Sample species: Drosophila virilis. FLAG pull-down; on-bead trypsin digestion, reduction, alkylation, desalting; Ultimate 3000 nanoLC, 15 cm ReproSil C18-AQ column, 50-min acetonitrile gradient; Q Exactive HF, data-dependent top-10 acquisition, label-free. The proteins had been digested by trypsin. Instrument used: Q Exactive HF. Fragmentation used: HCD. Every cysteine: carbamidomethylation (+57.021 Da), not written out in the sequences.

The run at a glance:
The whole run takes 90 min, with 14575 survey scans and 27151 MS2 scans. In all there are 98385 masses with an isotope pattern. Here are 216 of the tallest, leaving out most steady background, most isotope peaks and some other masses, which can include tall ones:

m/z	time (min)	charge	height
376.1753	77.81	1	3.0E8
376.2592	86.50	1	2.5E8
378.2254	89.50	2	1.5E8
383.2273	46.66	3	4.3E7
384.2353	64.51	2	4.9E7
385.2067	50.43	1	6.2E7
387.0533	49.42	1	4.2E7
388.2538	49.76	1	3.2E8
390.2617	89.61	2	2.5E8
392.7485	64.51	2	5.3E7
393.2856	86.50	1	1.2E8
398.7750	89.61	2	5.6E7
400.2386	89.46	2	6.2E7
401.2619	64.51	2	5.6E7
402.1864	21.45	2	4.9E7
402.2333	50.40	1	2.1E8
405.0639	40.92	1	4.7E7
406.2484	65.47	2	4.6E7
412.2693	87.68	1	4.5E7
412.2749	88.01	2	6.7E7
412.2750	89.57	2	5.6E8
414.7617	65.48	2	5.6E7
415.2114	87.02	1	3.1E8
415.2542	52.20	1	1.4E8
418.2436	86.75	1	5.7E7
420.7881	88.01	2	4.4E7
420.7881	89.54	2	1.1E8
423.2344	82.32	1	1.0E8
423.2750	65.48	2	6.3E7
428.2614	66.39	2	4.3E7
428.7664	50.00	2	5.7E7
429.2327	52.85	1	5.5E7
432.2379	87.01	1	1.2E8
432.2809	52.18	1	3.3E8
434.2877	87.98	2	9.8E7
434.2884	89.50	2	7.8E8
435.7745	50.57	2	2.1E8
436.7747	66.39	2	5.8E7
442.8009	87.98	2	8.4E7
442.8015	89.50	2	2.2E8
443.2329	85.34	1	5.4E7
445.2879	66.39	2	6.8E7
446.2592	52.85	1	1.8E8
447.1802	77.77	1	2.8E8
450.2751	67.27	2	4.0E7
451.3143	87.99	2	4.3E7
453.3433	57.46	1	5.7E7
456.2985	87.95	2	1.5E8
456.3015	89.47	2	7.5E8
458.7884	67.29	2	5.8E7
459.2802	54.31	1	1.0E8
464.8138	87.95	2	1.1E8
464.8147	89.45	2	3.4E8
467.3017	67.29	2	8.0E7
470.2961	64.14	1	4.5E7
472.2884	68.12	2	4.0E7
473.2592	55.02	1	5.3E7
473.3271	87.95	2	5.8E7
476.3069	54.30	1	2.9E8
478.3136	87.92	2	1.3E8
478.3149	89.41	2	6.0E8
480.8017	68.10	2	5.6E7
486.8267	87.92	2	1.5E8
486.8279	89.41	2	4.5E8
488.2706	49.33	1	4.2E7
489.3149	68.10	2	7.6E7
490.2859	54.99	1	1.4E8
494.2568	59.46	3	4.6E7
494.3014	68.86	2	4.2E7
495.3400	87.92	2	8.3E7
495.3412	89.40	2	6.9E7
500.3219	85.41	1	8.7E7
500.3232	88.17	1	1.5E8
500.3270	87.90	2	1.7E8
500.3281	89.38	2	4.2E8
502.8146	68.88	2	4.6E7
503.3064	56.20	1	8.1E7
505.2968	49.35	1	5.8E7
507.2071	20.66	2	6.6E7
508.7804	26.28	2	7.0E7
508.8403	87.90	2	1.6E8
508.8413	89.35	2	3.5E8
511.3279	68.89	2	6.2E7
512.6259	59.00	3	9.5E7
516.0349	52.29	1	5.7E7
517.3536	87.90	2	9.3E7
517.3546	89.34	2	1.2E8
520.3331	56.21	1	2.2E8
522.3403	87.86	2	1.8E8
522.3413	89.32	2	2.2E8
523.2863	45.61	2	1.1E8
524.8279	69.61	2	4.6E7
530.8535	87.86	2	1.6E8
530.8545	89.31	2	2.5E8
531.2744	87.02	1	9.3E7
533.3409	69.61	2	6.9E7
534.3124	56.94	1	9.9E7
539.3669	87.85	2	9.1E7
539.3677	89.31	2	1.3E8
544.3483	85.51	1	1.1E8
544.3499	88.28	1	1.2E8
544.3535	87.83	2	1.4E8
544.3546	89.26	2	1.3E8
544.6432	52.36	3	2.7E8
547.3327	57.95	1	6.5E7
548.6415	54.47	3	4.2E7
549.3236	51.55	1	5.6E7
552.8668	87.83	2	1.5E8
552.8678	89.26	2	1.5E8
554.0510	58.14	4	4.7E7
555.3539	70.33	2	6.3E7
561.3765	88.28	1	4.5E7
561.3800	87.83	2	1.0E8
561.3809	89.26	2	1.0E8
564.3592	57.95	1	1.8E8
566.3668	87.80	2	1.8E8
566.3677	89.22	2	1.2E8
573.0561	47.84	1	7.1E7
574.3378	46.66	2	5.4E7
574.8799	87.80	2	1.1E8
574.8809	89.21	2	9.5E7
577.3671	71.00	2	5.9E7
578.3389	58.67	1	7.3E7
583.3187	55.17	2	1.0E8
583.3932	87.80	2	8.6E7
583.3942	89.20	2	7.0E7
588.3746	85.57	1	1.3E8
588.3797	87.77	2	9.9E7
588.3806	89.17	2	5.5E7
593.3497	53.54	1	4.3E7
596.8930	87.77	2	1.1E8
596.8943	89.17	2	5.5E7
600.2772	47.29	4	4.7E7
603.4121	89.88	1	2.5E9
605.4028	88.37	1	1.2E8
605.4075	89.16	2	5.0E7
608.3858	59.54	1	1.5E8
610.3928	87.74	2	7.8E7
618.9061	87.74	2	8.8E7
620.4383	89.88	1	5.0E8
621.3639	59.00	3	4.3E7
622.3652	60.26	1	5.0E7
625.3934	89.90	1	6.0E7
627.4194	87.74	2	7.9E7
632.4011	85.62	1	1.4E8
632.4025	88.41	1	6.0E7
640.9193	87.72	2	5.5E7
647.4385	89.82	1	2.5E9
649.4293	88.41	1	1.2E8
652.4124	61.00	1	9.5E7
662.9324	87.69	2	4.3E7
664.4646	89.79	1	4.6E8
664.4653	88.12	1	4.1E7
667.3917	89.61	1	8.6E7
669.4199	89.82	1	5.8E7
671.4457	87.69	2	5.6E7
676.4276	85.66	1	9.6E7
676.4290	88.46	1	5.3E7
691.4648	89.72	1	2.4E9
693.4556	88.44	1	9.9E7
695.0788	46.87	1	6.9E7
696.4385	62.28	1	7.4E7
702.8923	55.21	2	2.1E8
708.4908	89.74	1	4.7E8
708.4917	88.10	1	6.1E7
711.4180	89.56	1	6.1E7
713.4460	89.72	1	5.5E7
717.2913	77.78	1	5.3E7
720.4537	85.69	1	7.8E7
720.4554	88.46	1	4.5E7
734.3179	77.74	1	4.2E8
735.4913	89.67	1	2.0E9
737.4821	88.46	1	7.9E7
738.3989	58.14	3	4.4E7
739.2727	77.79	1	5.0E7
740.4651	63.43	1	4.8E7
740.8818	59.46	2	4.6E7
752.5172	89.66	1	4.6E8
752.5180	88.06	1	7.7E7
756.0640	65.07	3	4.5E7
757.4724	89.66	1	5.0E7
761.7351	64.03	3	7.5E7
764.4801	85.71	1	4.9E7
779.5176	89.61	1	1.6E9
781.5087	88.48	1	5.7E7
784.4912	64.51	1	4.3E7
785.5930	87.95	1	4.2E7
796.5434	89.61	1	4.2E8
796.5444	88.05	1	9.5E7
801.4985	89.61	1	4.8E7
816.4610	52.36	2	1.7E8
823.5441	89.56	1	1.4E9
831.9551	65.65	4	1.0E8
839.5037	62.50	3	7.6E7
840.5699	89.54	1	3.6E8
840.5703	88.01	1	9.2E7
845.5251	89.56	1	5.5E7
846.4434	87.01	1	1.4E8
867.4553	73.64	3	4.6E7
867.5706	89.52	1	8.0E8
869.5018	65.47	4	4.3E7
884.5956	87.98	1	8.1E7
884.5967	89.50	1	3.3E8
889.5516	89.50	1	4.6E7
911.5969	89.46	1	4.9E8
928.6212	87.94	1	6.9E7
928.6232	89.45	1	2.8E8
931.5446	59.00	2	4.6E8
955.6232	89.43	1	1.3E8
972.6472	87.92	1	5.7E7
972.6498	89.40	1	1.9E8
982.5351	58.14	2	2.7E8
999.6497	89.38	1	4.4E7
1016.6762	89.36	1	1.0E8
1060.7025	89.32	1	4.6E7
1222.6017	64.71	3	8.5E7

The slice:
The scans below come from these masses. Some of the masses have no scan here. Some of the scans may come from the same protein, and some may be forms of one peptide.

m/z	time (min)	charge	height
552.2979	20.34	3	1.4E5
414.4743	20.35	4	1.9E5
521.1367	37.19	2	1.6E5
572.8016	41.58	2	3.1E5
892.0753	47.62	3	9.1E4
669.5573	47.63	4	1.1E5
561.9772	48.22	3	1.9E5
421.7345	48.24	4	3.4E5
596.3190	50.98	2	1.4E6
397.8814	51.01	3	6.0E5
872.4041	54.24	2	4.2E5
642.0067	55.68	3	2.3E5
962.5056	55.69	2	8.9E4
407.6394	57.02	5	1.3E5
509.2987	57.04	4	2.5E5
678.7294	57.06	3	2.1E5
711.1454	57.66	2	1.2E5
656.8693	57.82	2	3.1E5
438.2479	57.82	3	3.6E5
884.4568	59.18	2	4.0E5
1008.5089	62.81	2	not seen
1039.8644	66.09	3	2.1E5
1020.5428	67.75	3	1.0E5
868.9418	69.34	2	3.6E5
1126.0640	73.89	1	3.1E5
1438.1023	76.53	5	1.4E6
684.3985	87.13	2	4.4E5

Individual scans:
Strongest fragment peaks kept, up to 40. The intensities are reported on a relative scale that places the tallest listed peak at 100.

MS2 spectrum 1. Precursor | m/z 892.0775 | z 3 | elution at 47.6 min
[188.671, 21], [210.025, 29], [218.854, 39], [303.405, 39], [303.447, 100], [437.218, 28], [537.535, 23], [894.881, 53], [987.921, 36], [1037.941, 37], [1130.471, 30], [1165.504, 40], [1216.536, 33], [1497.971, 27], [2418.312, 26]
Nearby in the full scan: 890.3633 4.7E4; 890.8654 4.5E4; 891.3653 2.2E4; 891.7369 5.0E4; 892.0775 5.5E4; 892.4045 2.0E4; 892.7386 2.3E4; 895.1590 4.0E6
Marked peaks: 437.218: y8²⁺, 894.881: y18²⁺, 987.921: y20²⁺ +AD, 1165.504: y24²⁺
Best match: NKTANAVADGAGGDADWADGNANADRR at M+1
Assignment confidence: low, 55%

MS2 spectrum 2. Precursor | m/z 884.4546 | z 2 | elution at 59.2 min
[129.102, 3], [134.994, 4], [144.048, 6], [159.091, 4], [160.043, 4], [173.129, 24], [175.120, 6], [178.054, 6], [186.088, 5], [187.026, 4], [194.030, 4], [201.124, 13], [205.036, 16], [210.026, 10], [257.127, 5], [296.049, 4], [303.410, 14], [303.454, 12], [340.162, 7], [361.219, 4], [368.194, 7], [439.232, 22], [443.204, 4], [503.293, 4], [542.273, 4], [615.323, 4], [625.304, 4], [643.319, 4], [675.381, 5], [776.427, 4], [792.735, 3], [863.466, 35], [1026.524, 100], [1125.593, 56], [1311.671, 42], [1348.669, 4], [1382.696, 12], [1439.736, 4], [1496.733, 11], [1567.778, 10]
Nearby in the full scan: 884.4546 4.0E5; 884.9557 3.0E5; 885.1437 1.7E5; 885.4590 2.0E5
Marked peaks: 175.120: y1 +R, 361.219: y3 +SV, 503.293: y5 +AA, 675.381: y7 +TA, 776.427: y8 +T, 863.466: y9 +S, 1026.524: y10 +Y, 1125.593: y11 +V, 1311.671: y12 +W, 1382.696: y13 +A, 1439.736: y14 +G, 1496.733: y15 +G, 1567.778: y16 +A, 201.124: b2 +TV, 643.319: b7, 368.194: b5-H2O, 439.232: b6-H2O, 625.304: b7-H2O, 173.129: a2, 615.323: a7, 186.088: AGG internal, 257.127: AGGA internal, 159.091: immonium W
Best match: TVAGGAWVYSTTAAASVR
Assignment confidence: very high, 99%

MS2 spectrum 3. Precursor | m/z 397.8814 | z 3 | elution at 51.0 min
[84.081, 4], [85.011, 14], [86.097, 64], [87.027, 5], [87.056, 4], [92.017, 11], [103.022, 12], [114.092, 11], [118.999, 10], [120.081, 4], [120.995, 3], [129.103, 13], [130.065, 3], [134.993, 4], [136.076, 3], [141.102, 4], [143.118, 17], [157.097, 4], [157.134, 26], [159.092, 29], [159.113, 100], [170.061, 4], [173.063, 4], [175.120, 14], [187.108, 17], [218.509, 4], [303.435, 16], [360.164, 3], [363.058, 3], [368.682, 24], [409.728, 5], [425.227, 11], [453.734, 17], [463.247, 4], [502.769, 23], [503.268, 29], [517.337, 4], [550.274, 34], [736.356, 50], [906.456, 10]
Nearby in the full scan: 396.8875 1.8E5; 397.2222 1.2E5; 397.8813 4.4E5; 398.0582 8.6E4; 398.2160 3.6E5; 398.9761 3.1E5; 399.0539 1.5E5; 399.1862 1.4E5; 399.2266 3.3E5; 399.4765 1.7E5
Marked peaks: 175.120: y1 +R, 463.247: y3 +CK, 550.274: y4 +S, 736.356: y5 +W, 368.682: y5²⁺, 425.227: y6²⁺ +I, 906.456: y7 +G, 453.734: y7²⁺, 503.268: y8²⁺ +V, 187.108: b2 +SV, 360.164: y5-NH3²⁺, 159.113: a2, 129.103: VG-CO internal, 157.097: VG internal, 84.081: immonium K-NH3, 86.097: immonium L/I, 159.092: immonium W
Best match: SVVGIWSCKR
Assignment confidence: very high, 99%

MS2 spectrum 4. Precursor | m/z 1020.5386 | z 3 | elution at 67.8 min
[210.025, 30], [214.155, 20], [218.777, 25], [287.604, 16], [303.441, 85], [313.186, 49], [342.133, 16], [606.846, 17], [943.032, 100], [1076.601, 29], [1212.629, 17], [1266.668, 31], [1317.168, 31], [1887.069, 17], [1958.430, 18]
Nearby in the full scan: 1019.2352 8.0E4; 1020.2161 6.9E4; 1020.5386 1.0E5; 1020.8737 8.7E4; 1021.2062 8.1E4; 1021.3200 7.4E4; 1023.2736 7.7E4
Marked peaks: 1076.601: y9, 943.032: y16²⁺, 1266.668: y22²⁺, 1317.168: y23²⁺ +T, 313.186: b3 +IAQ
Best match: IAQITNSTTEDPQINEKVTLLLTMTQR at M+1
Assignment confidence: low, 50%
Also possible: IAQITN(+0.98)STTEDPQINEKVTLLLTMTQR (very low, 10%)

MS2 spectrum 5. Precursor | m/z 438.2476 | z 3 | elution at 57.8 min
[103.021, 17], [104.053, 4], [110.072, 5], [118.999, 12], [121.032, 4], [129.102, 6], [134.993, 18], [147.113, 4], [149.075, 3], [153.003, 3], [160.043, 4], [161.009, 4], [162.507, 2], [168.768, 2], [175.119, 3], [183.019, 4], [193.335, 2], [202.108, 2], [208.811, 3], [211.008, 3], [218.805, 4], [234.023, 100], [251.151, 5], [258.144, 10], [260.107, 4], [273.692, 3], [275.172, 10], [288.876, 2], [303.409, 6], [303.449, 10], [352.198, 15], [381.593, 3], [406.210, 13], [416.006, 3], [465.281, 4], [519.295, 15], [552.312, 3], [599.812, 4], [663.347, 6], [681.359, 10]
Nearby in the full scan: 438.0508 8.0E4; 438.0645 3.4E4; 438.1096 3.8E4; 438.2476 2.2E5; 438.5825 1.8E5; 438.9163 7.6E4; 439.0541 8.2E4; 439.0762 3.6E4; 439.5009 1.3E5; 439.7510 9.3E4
Marked peaks: 147.113: y1 +K, 275.172: y2 +Q, 406.210: y3 +M, 519.295: y4 +I, 352.198: b3 +TLH, 465.281: b4 +L, 552.312: b5 +S, 681.359: b6 +E, 129.102: y1-H2O, 258.144: y2-NH3, 663.347: b6-H2O, 104.053: immonium M, 110.072: immonium H
Best match: TLHLSEIIMQK
Assignment confidence: very high, 99%

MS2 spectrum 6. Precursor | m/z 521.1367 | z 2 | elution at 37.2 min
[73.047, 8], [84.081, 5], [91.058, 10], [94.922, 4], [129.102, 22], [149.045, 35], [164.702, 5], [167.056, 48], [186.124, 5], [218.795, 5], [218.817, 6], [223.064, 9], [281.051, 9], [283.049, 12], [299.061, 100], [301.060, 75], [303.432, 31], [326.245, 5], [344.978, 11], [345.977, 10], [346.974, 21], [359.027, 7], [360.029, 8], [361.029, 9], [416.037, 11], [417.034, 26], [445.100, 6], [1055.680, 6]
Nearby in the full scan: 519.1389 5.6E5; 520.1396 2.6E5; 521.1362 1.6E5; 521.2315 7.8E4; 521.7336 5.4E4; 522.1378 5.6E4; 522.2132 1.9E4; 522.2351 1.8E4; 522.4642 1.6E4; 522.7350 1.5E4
Marked peaks: none made
Best match: no confident match

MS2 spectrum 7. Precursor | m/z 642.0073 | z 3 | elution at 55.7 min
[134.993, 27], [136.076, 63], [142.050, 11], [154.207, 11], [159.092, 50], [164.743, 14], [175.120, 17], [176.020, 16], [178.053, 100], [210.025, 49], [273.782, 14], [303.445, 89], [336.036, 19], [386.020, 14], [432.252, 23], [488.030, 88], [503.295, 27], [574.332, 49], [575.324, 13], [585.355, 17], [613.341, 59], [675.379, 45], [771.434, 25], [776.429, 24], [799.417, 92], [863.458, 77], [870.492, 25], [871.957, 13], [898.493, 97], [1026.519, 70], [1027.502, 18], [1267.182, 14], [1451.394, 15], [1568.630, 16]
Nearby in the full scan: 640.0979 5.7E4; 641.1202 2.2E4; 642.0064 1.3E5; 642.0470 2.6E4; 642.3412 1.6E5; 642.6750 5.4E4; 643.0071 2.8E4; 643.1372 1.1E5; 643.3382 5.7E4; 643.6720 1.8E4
Compared with scan 2, this peptide measures about 156.11 Da heavier. Recurring here: scan 2's y1, y5, y7, y8, y9 and y10. Shifted by that mass: scan 2's b7 to 799.417 (b8 here).
Marked peaks: 175.120: y1 +R, 432.252: y4 +ASV, 503.295: y5 +A, 574.332: y6 +A, 675.379: y7 +T, 776.429: y8 +T, 863.458: y9 +S, 1026.519: y10 +Y, 613.341: b7, 799.417: b8 +W, 898.493: b9 +V, 870.492: a9, 136.076: immonium Y, 159.092: immonium W
Best match: RTVAGGAWVYSTTAAASVR
Assignment confidence: very high, 99%

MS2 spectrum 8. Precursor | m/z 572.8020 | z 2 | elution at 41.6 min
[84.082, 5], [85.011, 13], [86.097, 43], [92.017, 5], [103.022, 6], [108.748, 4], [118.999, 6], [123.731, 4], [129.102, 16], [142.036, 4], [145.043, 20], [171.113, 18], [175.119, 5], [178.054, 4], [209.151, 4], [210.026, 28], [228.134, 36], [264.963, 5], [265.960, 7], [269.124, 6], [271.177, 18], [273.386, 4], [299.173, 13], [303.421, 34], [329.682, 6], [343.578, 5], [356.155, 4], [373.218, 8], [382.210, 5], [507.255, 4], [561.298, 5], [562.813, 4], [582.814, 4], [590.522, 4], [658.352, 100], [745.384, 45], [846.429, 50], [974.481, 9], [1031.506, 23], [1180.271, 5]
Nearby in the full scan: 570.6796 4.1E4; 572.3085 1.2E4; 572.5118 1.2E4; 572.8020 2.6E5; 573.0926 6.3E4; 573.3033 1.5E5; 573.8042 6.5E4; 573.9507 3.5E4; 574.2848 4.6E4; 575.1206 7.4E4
Marked peaks: 175.119: y1 +R, 373.218: y3 +PT, 561.298: y5 +TS, 658.352: y6 +P, 329.682: y6²⁺, 745.384: y7 +S, 846.429: y8 +T, 974.481: y10 +GA, 1031.506: y11 +G, 171.113: b2 +LG, 228.134: b3 +G, 299.173: b4 +A, 507.255: y11-H2O²⁺, 382.210: b5-H2O, 271.177: a4, 86.097: immonium L/I
Best match: LGGATSPTSPTR
Assignment confidence: very high, 99%

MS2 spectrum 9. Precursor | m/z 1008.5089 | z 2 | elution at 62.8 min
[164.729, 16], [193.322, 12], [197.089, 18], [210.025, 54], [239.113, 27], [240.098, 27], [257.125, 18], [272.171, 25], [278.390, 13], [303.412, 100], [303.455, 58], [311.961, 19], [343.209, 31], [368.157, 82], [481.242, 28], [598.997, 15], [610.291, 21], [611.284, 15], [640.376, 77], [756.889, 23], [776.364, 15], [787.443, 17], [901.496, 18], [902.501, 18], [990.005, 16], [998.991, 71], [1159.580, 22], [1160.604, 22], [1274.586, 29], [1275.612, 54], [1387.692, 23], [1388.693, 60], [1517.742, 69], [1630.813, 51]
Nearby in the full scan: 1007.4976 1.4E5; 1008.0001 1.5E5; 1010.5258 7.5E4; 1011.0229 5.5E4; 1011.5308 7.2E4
Marked peaks: 272.171: y2 +PR, 343.209: y3 +A, 640.376: y6 +PSL, 787.443: y7 +F, 901.496: y8 +N, 1159.580: y10 +EE, 1274.586: y11 +D, 1387.692: y12 +L, 257.125: b2 +QQ, 239.113: b2-H2O, 240.098: b2-NH3, 368.157: b3-NH3, 481.242: b4-NH3, 610.291: b5-NH3, 998.991: precursor-NH3²⁺, 902.501: y8 M+1, 1388.693: y12 M+1
Best match: QQQLELDEENFPSLAPR at M+2
Assignment confidence: high, 90%

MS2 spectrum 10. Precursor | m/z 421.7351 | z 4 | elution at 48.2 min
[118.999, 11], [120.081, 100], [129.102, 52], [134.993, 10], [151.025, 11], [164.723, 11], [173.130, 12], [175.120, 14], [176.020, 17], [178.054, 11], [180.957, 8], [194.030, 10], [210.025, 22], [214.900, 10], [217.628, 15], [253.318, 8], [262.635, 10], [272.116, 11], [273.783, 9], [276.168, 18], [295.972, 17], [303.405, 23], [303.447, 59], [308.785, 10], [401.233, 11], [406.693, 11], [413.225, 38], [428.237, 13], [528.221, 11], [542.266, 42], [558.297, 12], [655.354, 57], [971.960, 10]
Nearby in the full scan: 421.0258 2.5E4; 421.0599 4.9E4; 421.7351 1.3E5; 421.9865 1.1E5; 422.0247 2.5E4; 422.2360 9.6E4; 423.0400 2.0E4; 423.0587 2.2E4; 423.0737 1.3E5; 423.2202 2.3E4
Marked peaks: 175.120: y1 +R, 413.225: y3 +HT, 542.266: y4 +E, 655.354: y5 +L, 428.237: y7²⁺ +SL, 276.168: b2 +FK, 262.635: y4-H2O²⁺, 120.081: immonium F
Best match: FKKPDNVSLLEHTR
Assignment confidence: high, 90%

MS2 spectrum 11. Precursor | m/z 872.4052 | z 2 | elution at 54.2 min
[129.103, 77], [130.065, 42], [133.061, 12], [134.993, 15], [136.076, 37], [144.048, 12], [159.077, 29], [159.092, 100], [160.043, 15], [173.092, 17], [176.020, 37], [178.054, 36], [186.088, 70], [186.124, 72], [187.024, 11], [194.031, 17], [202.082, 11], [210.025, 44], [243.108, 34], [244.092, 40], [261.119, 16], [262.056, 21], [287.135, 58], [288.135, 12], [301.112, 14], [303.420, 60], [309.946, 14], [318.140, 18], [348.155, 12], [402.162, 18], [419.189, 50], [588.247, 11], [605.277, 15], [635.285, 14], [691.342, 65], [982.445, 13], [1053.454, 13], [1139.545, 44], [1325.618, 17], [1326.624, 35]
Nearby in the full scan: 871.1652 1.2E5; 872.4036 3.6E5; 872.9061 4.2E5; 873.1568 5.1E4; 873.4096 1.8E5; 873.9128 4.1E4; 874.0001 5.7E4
Marked peaks: 133.061: y1 +N, 261.119: y2 +Q, 318.140: y3 +G, 419.189: y4 +T, 1053.454: y9, 159.077: b2 +SA, 691.342: b7, 1139.545: b11, 1325.618: b12 +W, 243.108: y2-H2O, 244.092: y2-NH3, 301.112: y3-NH3, 402.162: y4-NH3, 588.247: y5-NH3, 287.135: TGQ internal, 348.155: PSY internal, 635.285: PTSYW internal, 136.076: immonium Y, 159.092: immonium W
Best match: SAGKPSYPTSYWTGQN
Assignment confidence: high, 90%

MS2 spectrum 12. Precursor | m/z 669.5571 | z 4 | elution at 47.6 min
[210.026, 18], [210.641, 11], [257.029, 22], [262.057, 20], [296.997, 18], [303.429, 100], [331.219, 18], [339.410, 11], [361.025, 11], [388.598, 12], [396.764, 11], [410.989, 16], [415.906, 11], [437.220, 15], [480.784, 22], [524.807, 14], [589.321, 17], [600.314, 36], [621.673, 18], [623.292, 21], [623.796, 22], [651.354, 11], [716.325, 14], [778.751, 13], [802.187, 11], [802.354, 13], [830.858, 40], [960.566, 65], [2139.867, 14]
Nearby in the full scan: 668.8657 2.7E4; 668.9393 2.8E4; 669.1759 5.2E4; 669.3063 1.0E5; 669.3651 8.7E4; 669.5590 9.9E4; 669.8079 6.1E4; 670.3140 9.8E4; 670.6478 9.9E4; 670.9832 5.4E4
Marked peaks: 331.219: y2 +RR, 437.220: y8²⁺, 623.292: y11²⁺ +WAD, 716.325: y13²⁺ +AD, 802.354: y15²⁺ +GD, 830.858: y16²⁺ +G, 600.314: b6, 623.796: y11²⁺ M+1
Best match: NKTANAVADGAGGDADWADGNANADRR at M+2
Assignment confidence: high, 90%

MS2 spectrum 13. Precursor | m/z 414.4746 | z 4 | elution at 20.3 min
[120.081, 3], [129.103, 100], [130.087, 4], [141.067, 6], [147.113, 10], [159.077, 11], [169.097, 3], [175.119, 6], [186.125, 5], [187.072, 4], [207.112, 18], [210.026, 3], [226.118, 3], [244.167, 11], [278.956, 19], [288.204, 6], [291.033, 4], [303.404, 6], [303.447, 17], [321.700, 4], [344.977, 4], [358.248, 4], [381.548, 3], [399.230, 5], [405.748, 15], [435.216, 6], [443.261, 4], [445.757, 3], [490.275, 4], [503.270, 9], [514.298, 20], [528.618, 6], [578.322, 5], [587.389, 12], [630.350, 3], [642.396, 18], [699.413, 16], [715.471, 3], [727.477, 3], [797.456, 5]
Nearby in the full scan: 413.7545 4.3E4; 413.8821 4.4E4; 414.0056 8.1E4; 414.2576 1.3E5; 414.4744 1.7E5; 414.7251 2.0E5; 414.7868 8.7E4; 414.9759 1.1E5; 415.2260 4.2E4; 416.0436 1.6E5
Marked peaks: 147.113: y1 +K, 244.167: y2 +P, 443.261: y4 +AQ, 797.456: y7 +PEK, 399.230: y7²⁺, 578.322: y10²⁺ +TEK, 490.275: y13³⁺ +ANK, 528.618: y14³⁺ +D, 187.072: b2 +AD, 129.103: y1-H2O, 130.087: y1-NH3, 159.077: a2
Best match: ADANKTEKPEKAQPK
Assignment confidence: high, 95%

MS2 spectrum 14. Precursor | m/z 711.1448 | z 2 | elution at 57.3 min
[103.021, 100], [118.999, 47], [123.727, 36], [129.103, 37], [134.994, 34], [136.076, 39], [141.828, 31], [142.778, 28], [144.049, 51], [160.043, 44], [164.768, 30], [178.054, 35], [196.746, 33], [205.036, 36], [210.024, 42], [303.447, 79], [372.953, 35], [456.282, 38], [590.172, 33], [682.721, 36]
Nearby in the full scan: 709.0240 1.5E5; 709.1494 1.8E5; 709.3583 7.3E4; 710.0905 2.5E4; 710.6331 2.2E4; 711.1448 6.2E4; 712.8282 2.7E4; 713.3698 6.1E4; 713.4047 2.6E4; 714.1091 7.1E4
Marked peaks: none made
Best match: unknown

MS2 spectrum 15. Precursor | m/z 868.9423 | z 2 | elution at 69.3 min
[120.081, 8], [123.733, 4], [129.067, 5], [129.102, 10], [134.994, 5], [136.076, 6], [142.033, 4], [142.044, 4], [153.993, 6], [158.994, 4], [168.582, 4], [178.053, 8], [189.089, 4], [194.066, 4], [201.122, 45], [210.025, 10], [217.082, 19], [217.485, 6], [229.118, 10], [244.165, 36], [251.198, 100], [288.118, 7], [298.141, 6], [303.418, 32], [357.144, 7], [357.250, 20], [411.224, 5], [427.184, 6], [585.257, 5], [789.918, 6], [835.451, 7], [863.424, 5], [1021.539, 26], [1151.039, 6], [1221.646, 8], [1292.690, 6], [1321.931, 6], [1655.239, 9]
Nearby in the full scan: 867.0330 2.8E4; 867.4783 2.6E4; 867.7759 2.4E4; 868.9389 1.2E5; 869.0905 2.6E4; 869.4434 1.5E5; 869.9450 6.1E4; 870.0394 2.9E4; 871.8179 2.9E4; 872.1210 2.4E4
Marked peaks: 244.165: y2 +PK, 357.250: y3 +L, 835.451: y7, 1021.539: y8 +W, 1221.646: y10 +SI, 1292.690: y11 +A, 229.118: b2 +DI, 129.102: y1-H2O, 298.141: b3-H2O, 427.184: b4-H2O, 585.257: b6-H2O, 201.122: a2, 288.118: SEA internal, 136.076: immonium Y
Best match: DISEASIWDTYVLPK
Assignment confidence: very high, 99%

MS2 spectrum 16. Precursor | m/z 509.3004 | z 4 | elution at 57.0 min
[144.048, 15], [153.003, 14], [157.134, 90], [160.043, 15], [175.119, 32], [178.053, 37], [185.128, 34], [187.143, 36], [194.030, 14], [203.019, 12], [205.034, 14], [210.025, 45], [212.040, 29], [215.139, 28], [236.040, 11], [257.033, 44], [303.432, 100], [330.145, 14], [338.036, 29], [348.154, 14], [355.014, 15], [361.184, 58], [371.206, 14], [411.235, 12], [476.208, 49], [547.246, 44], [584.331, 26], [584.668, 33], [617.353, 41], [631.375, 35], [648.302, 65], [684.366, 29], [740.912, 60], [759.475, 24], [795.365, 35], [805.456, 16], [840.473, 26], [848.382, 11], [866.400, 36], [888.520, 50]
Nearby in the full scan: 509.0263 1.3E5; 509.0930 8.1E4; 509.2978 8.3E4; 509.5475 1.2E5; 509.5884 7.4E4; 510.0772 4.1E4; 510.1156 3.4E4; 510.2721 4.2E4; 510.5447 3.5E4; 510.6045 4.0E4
Marked peaks: 175.119: y1 +R, 631.375: y5, 759.475: y6 +K, 888.520: y7 +E, 684.366: y11²⁺, 740.912: y12²⁺ +I, 840.473: y14²⁺ +AK, 584.331: y15³⁺ +A, 617.353: y16³⁺ +V, 185.128: b2 +AL, 157.134: a2, 584.668: y15³⁺ M+1
Best match: ALVAAKIDNHIEKELLTR
Assignment confidence: very high, 99%

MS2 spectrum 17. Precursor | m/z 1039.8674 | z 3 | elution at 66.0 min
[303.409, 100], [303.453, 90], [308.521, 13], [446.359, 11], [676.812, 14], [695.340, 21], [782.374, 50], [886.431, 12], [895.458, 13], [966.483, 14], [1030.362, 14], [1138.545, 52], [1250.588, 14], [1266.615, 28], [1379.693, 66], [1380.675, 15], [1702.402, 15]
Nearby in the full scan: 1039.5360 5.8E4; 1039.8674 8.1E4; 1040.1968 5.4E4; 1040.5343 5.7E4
Marked peaks: 695.340: y7, 782.374: y8 +S, 895.458: y9 +L, 966.483: y10 +A, 1138.545: y12 +GD, 1266.615: y13 +Q, 1379.693: y14 +L
Best match: SQQQQAALSAGLQNAQILQGDALSAGGYATR at M+1
Assignment confidence: low, 55%

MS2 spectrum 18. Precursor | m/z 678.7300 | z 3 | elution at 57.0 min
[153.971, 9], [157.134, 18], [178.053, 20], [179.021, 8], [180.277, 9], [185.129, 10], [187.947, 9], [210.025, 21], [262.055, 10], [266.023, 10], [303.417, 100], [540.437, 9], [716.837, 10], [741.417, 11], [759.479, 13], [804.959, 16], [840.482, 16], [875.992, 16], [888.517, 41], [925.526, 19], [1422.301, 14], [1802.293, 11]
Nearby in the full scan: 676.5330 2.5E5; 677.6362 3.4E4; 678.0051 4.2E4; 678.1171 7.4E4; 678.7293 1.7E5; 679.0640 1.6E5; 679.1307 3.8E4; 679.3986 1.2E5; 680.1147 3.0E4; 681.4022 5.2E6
The same neutral mass as scan 16, at another charge and at about the same time. Recurring here: that scan's b2, y6, y7 and y14²⁺.
Marked peaks: 759.479: y6, 888.517: y7 +E, 804.959: y13²⁺, 840.482: y14²⁺ +A, 875.992: y15²⁺ +A, 925.526: y16²⁺ +V, 185.129: b2 +AL, 157.134: a2
Best match: ALVAAKIDNHIEKELLTR
Assignment confidence: high, 90%

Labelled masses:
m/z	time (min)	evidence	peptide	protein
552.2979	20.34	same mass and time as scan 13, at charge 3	ADANKTEKPEKAQPK	Protein lingerer (A0A0Q9WFB0)
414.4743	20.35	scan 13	ADANKTEKPEKAQPK	Protein lingerer (A0A0Q9WFB0)
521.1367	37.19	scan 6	unlabelled	-
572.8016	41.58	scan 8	LGGATSPTSPTR	Uncharacterized protein, isoform A (B4LLN7)
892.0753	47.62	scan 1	NKTANAVADGAGGDADWADGNANADRR at M+1 (uncertain)	Protein lingerer (A0A0Q9WFB0), if the peptide is right
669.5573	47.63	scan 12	NKTANAVADGAGGDADWADGNANADRR at M+2	Protein lingerer (A0A0Q9WFB0)
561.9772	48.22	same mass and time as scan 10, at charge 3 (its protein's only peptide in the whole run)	FKKPDNVSLLEHTR	Uncharacterized protein, isoform F (A0A0Q9WJU9) (rests on one peptide)
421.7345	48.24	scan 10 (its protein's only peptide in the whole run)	FKKPDNVSLLEHTR	Uncharacterized protein, isoform F (A0A0Q9WJU9) (rests on one peptide)
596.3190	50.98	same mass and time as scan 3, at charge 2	SVVGIWSCKR	60S ribosomal protein L37a (B4LUF1)
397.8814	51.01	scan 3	SVVGIWSCKR	60S ribosomal protein L37a (B4LUF1)
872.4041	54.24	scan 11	SAGKPSYPTSYWTGQN	Protein lingerer (A0A0Q9WFB0)
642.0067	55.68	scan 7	RTVAGGAWVYSTTAAASVR	60S ribosomal protein L37a (B4LUF1)
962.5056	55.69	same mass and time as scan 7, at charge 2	RTVAGGAWVYSTTAAASVR	60S ribosomal protein L37a (B4LUF1)
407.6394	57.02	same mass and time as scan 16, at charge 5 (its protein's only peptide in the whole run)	ALVAAKIDNHIEKELLTR	Protein MAK16 homolog (B4MD95) (rests on one peptide)
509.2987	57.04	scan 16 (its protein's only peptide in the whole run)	ALVAAKIDNHIEKELLTR	Protein MAK16 homolog (B4MD95) (rests on one peptide)
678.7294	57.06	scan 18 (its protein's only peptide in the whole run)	ALVAAKIDNHIEKELLTR	Protein MAK16 homolog (B4MD95) (rests on one peptide)
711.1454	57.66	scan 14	unlabelled	-
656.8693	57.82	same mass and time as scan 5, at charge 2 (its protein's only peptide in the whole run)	TLHLSEIIMQK	Bystin (B4MAT2) (rests on one peptide)
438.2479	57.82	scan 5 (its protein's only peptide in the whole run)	TLHLSEIIMQK	Bystin (B4MAT2) (rests on one peptide)
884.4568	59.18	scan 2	TVAGGAWVYSTTAAASVR	60S ribosomal protein L37a (B4LUF1)
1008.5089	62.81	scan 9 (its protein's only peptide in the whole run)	QQQLELDEENFPSLAPR at M+2	Bystin (B4MAT2) (rests on one peptide)
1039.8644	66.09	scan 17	SQQQQAALSAGLQNAQILQGDALSAGGYATR at M+1 (uncertain)	Protein lingerer (A0A0Q9WFB0), if the peptide is right
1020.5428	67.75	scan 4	IAQITNSTTEDPQINEKVTLLLTMTQR at M+1 (uncertain)	Protein lingerer (A0A0Q9WFB0), if the peptide is right
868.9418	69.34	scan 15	DISEASIWDTYVLPK	40S ribosomal protein S26 (B4LTB2)
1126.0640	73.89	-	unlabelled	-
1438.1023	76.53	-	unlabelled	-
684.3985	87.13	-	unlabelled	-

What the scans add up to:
- Scans 2, 3 and 7: 3 peptides of 60S ribosomal protein L37a (Dvir\GJ17297, B4LUF1). These scans cover residues 50-59 and 62-80 of its 92 residues.
- Scans 5 and 9: 2 peptides of Bystin (Dvir\GJ15606, B4MAT2). These scans cover residues 59-75 and 126-136 of its 437 residues.
- Scans 11, 12 and 13: 3 peptides of Protein lingerer (Dvir\GJ22126, A0A0Q9WFB0). These scans cover residues 46-60, 135-161 and 1345-1360 of its 1360 residues. Scans 1, 4 and 17 may belong here too.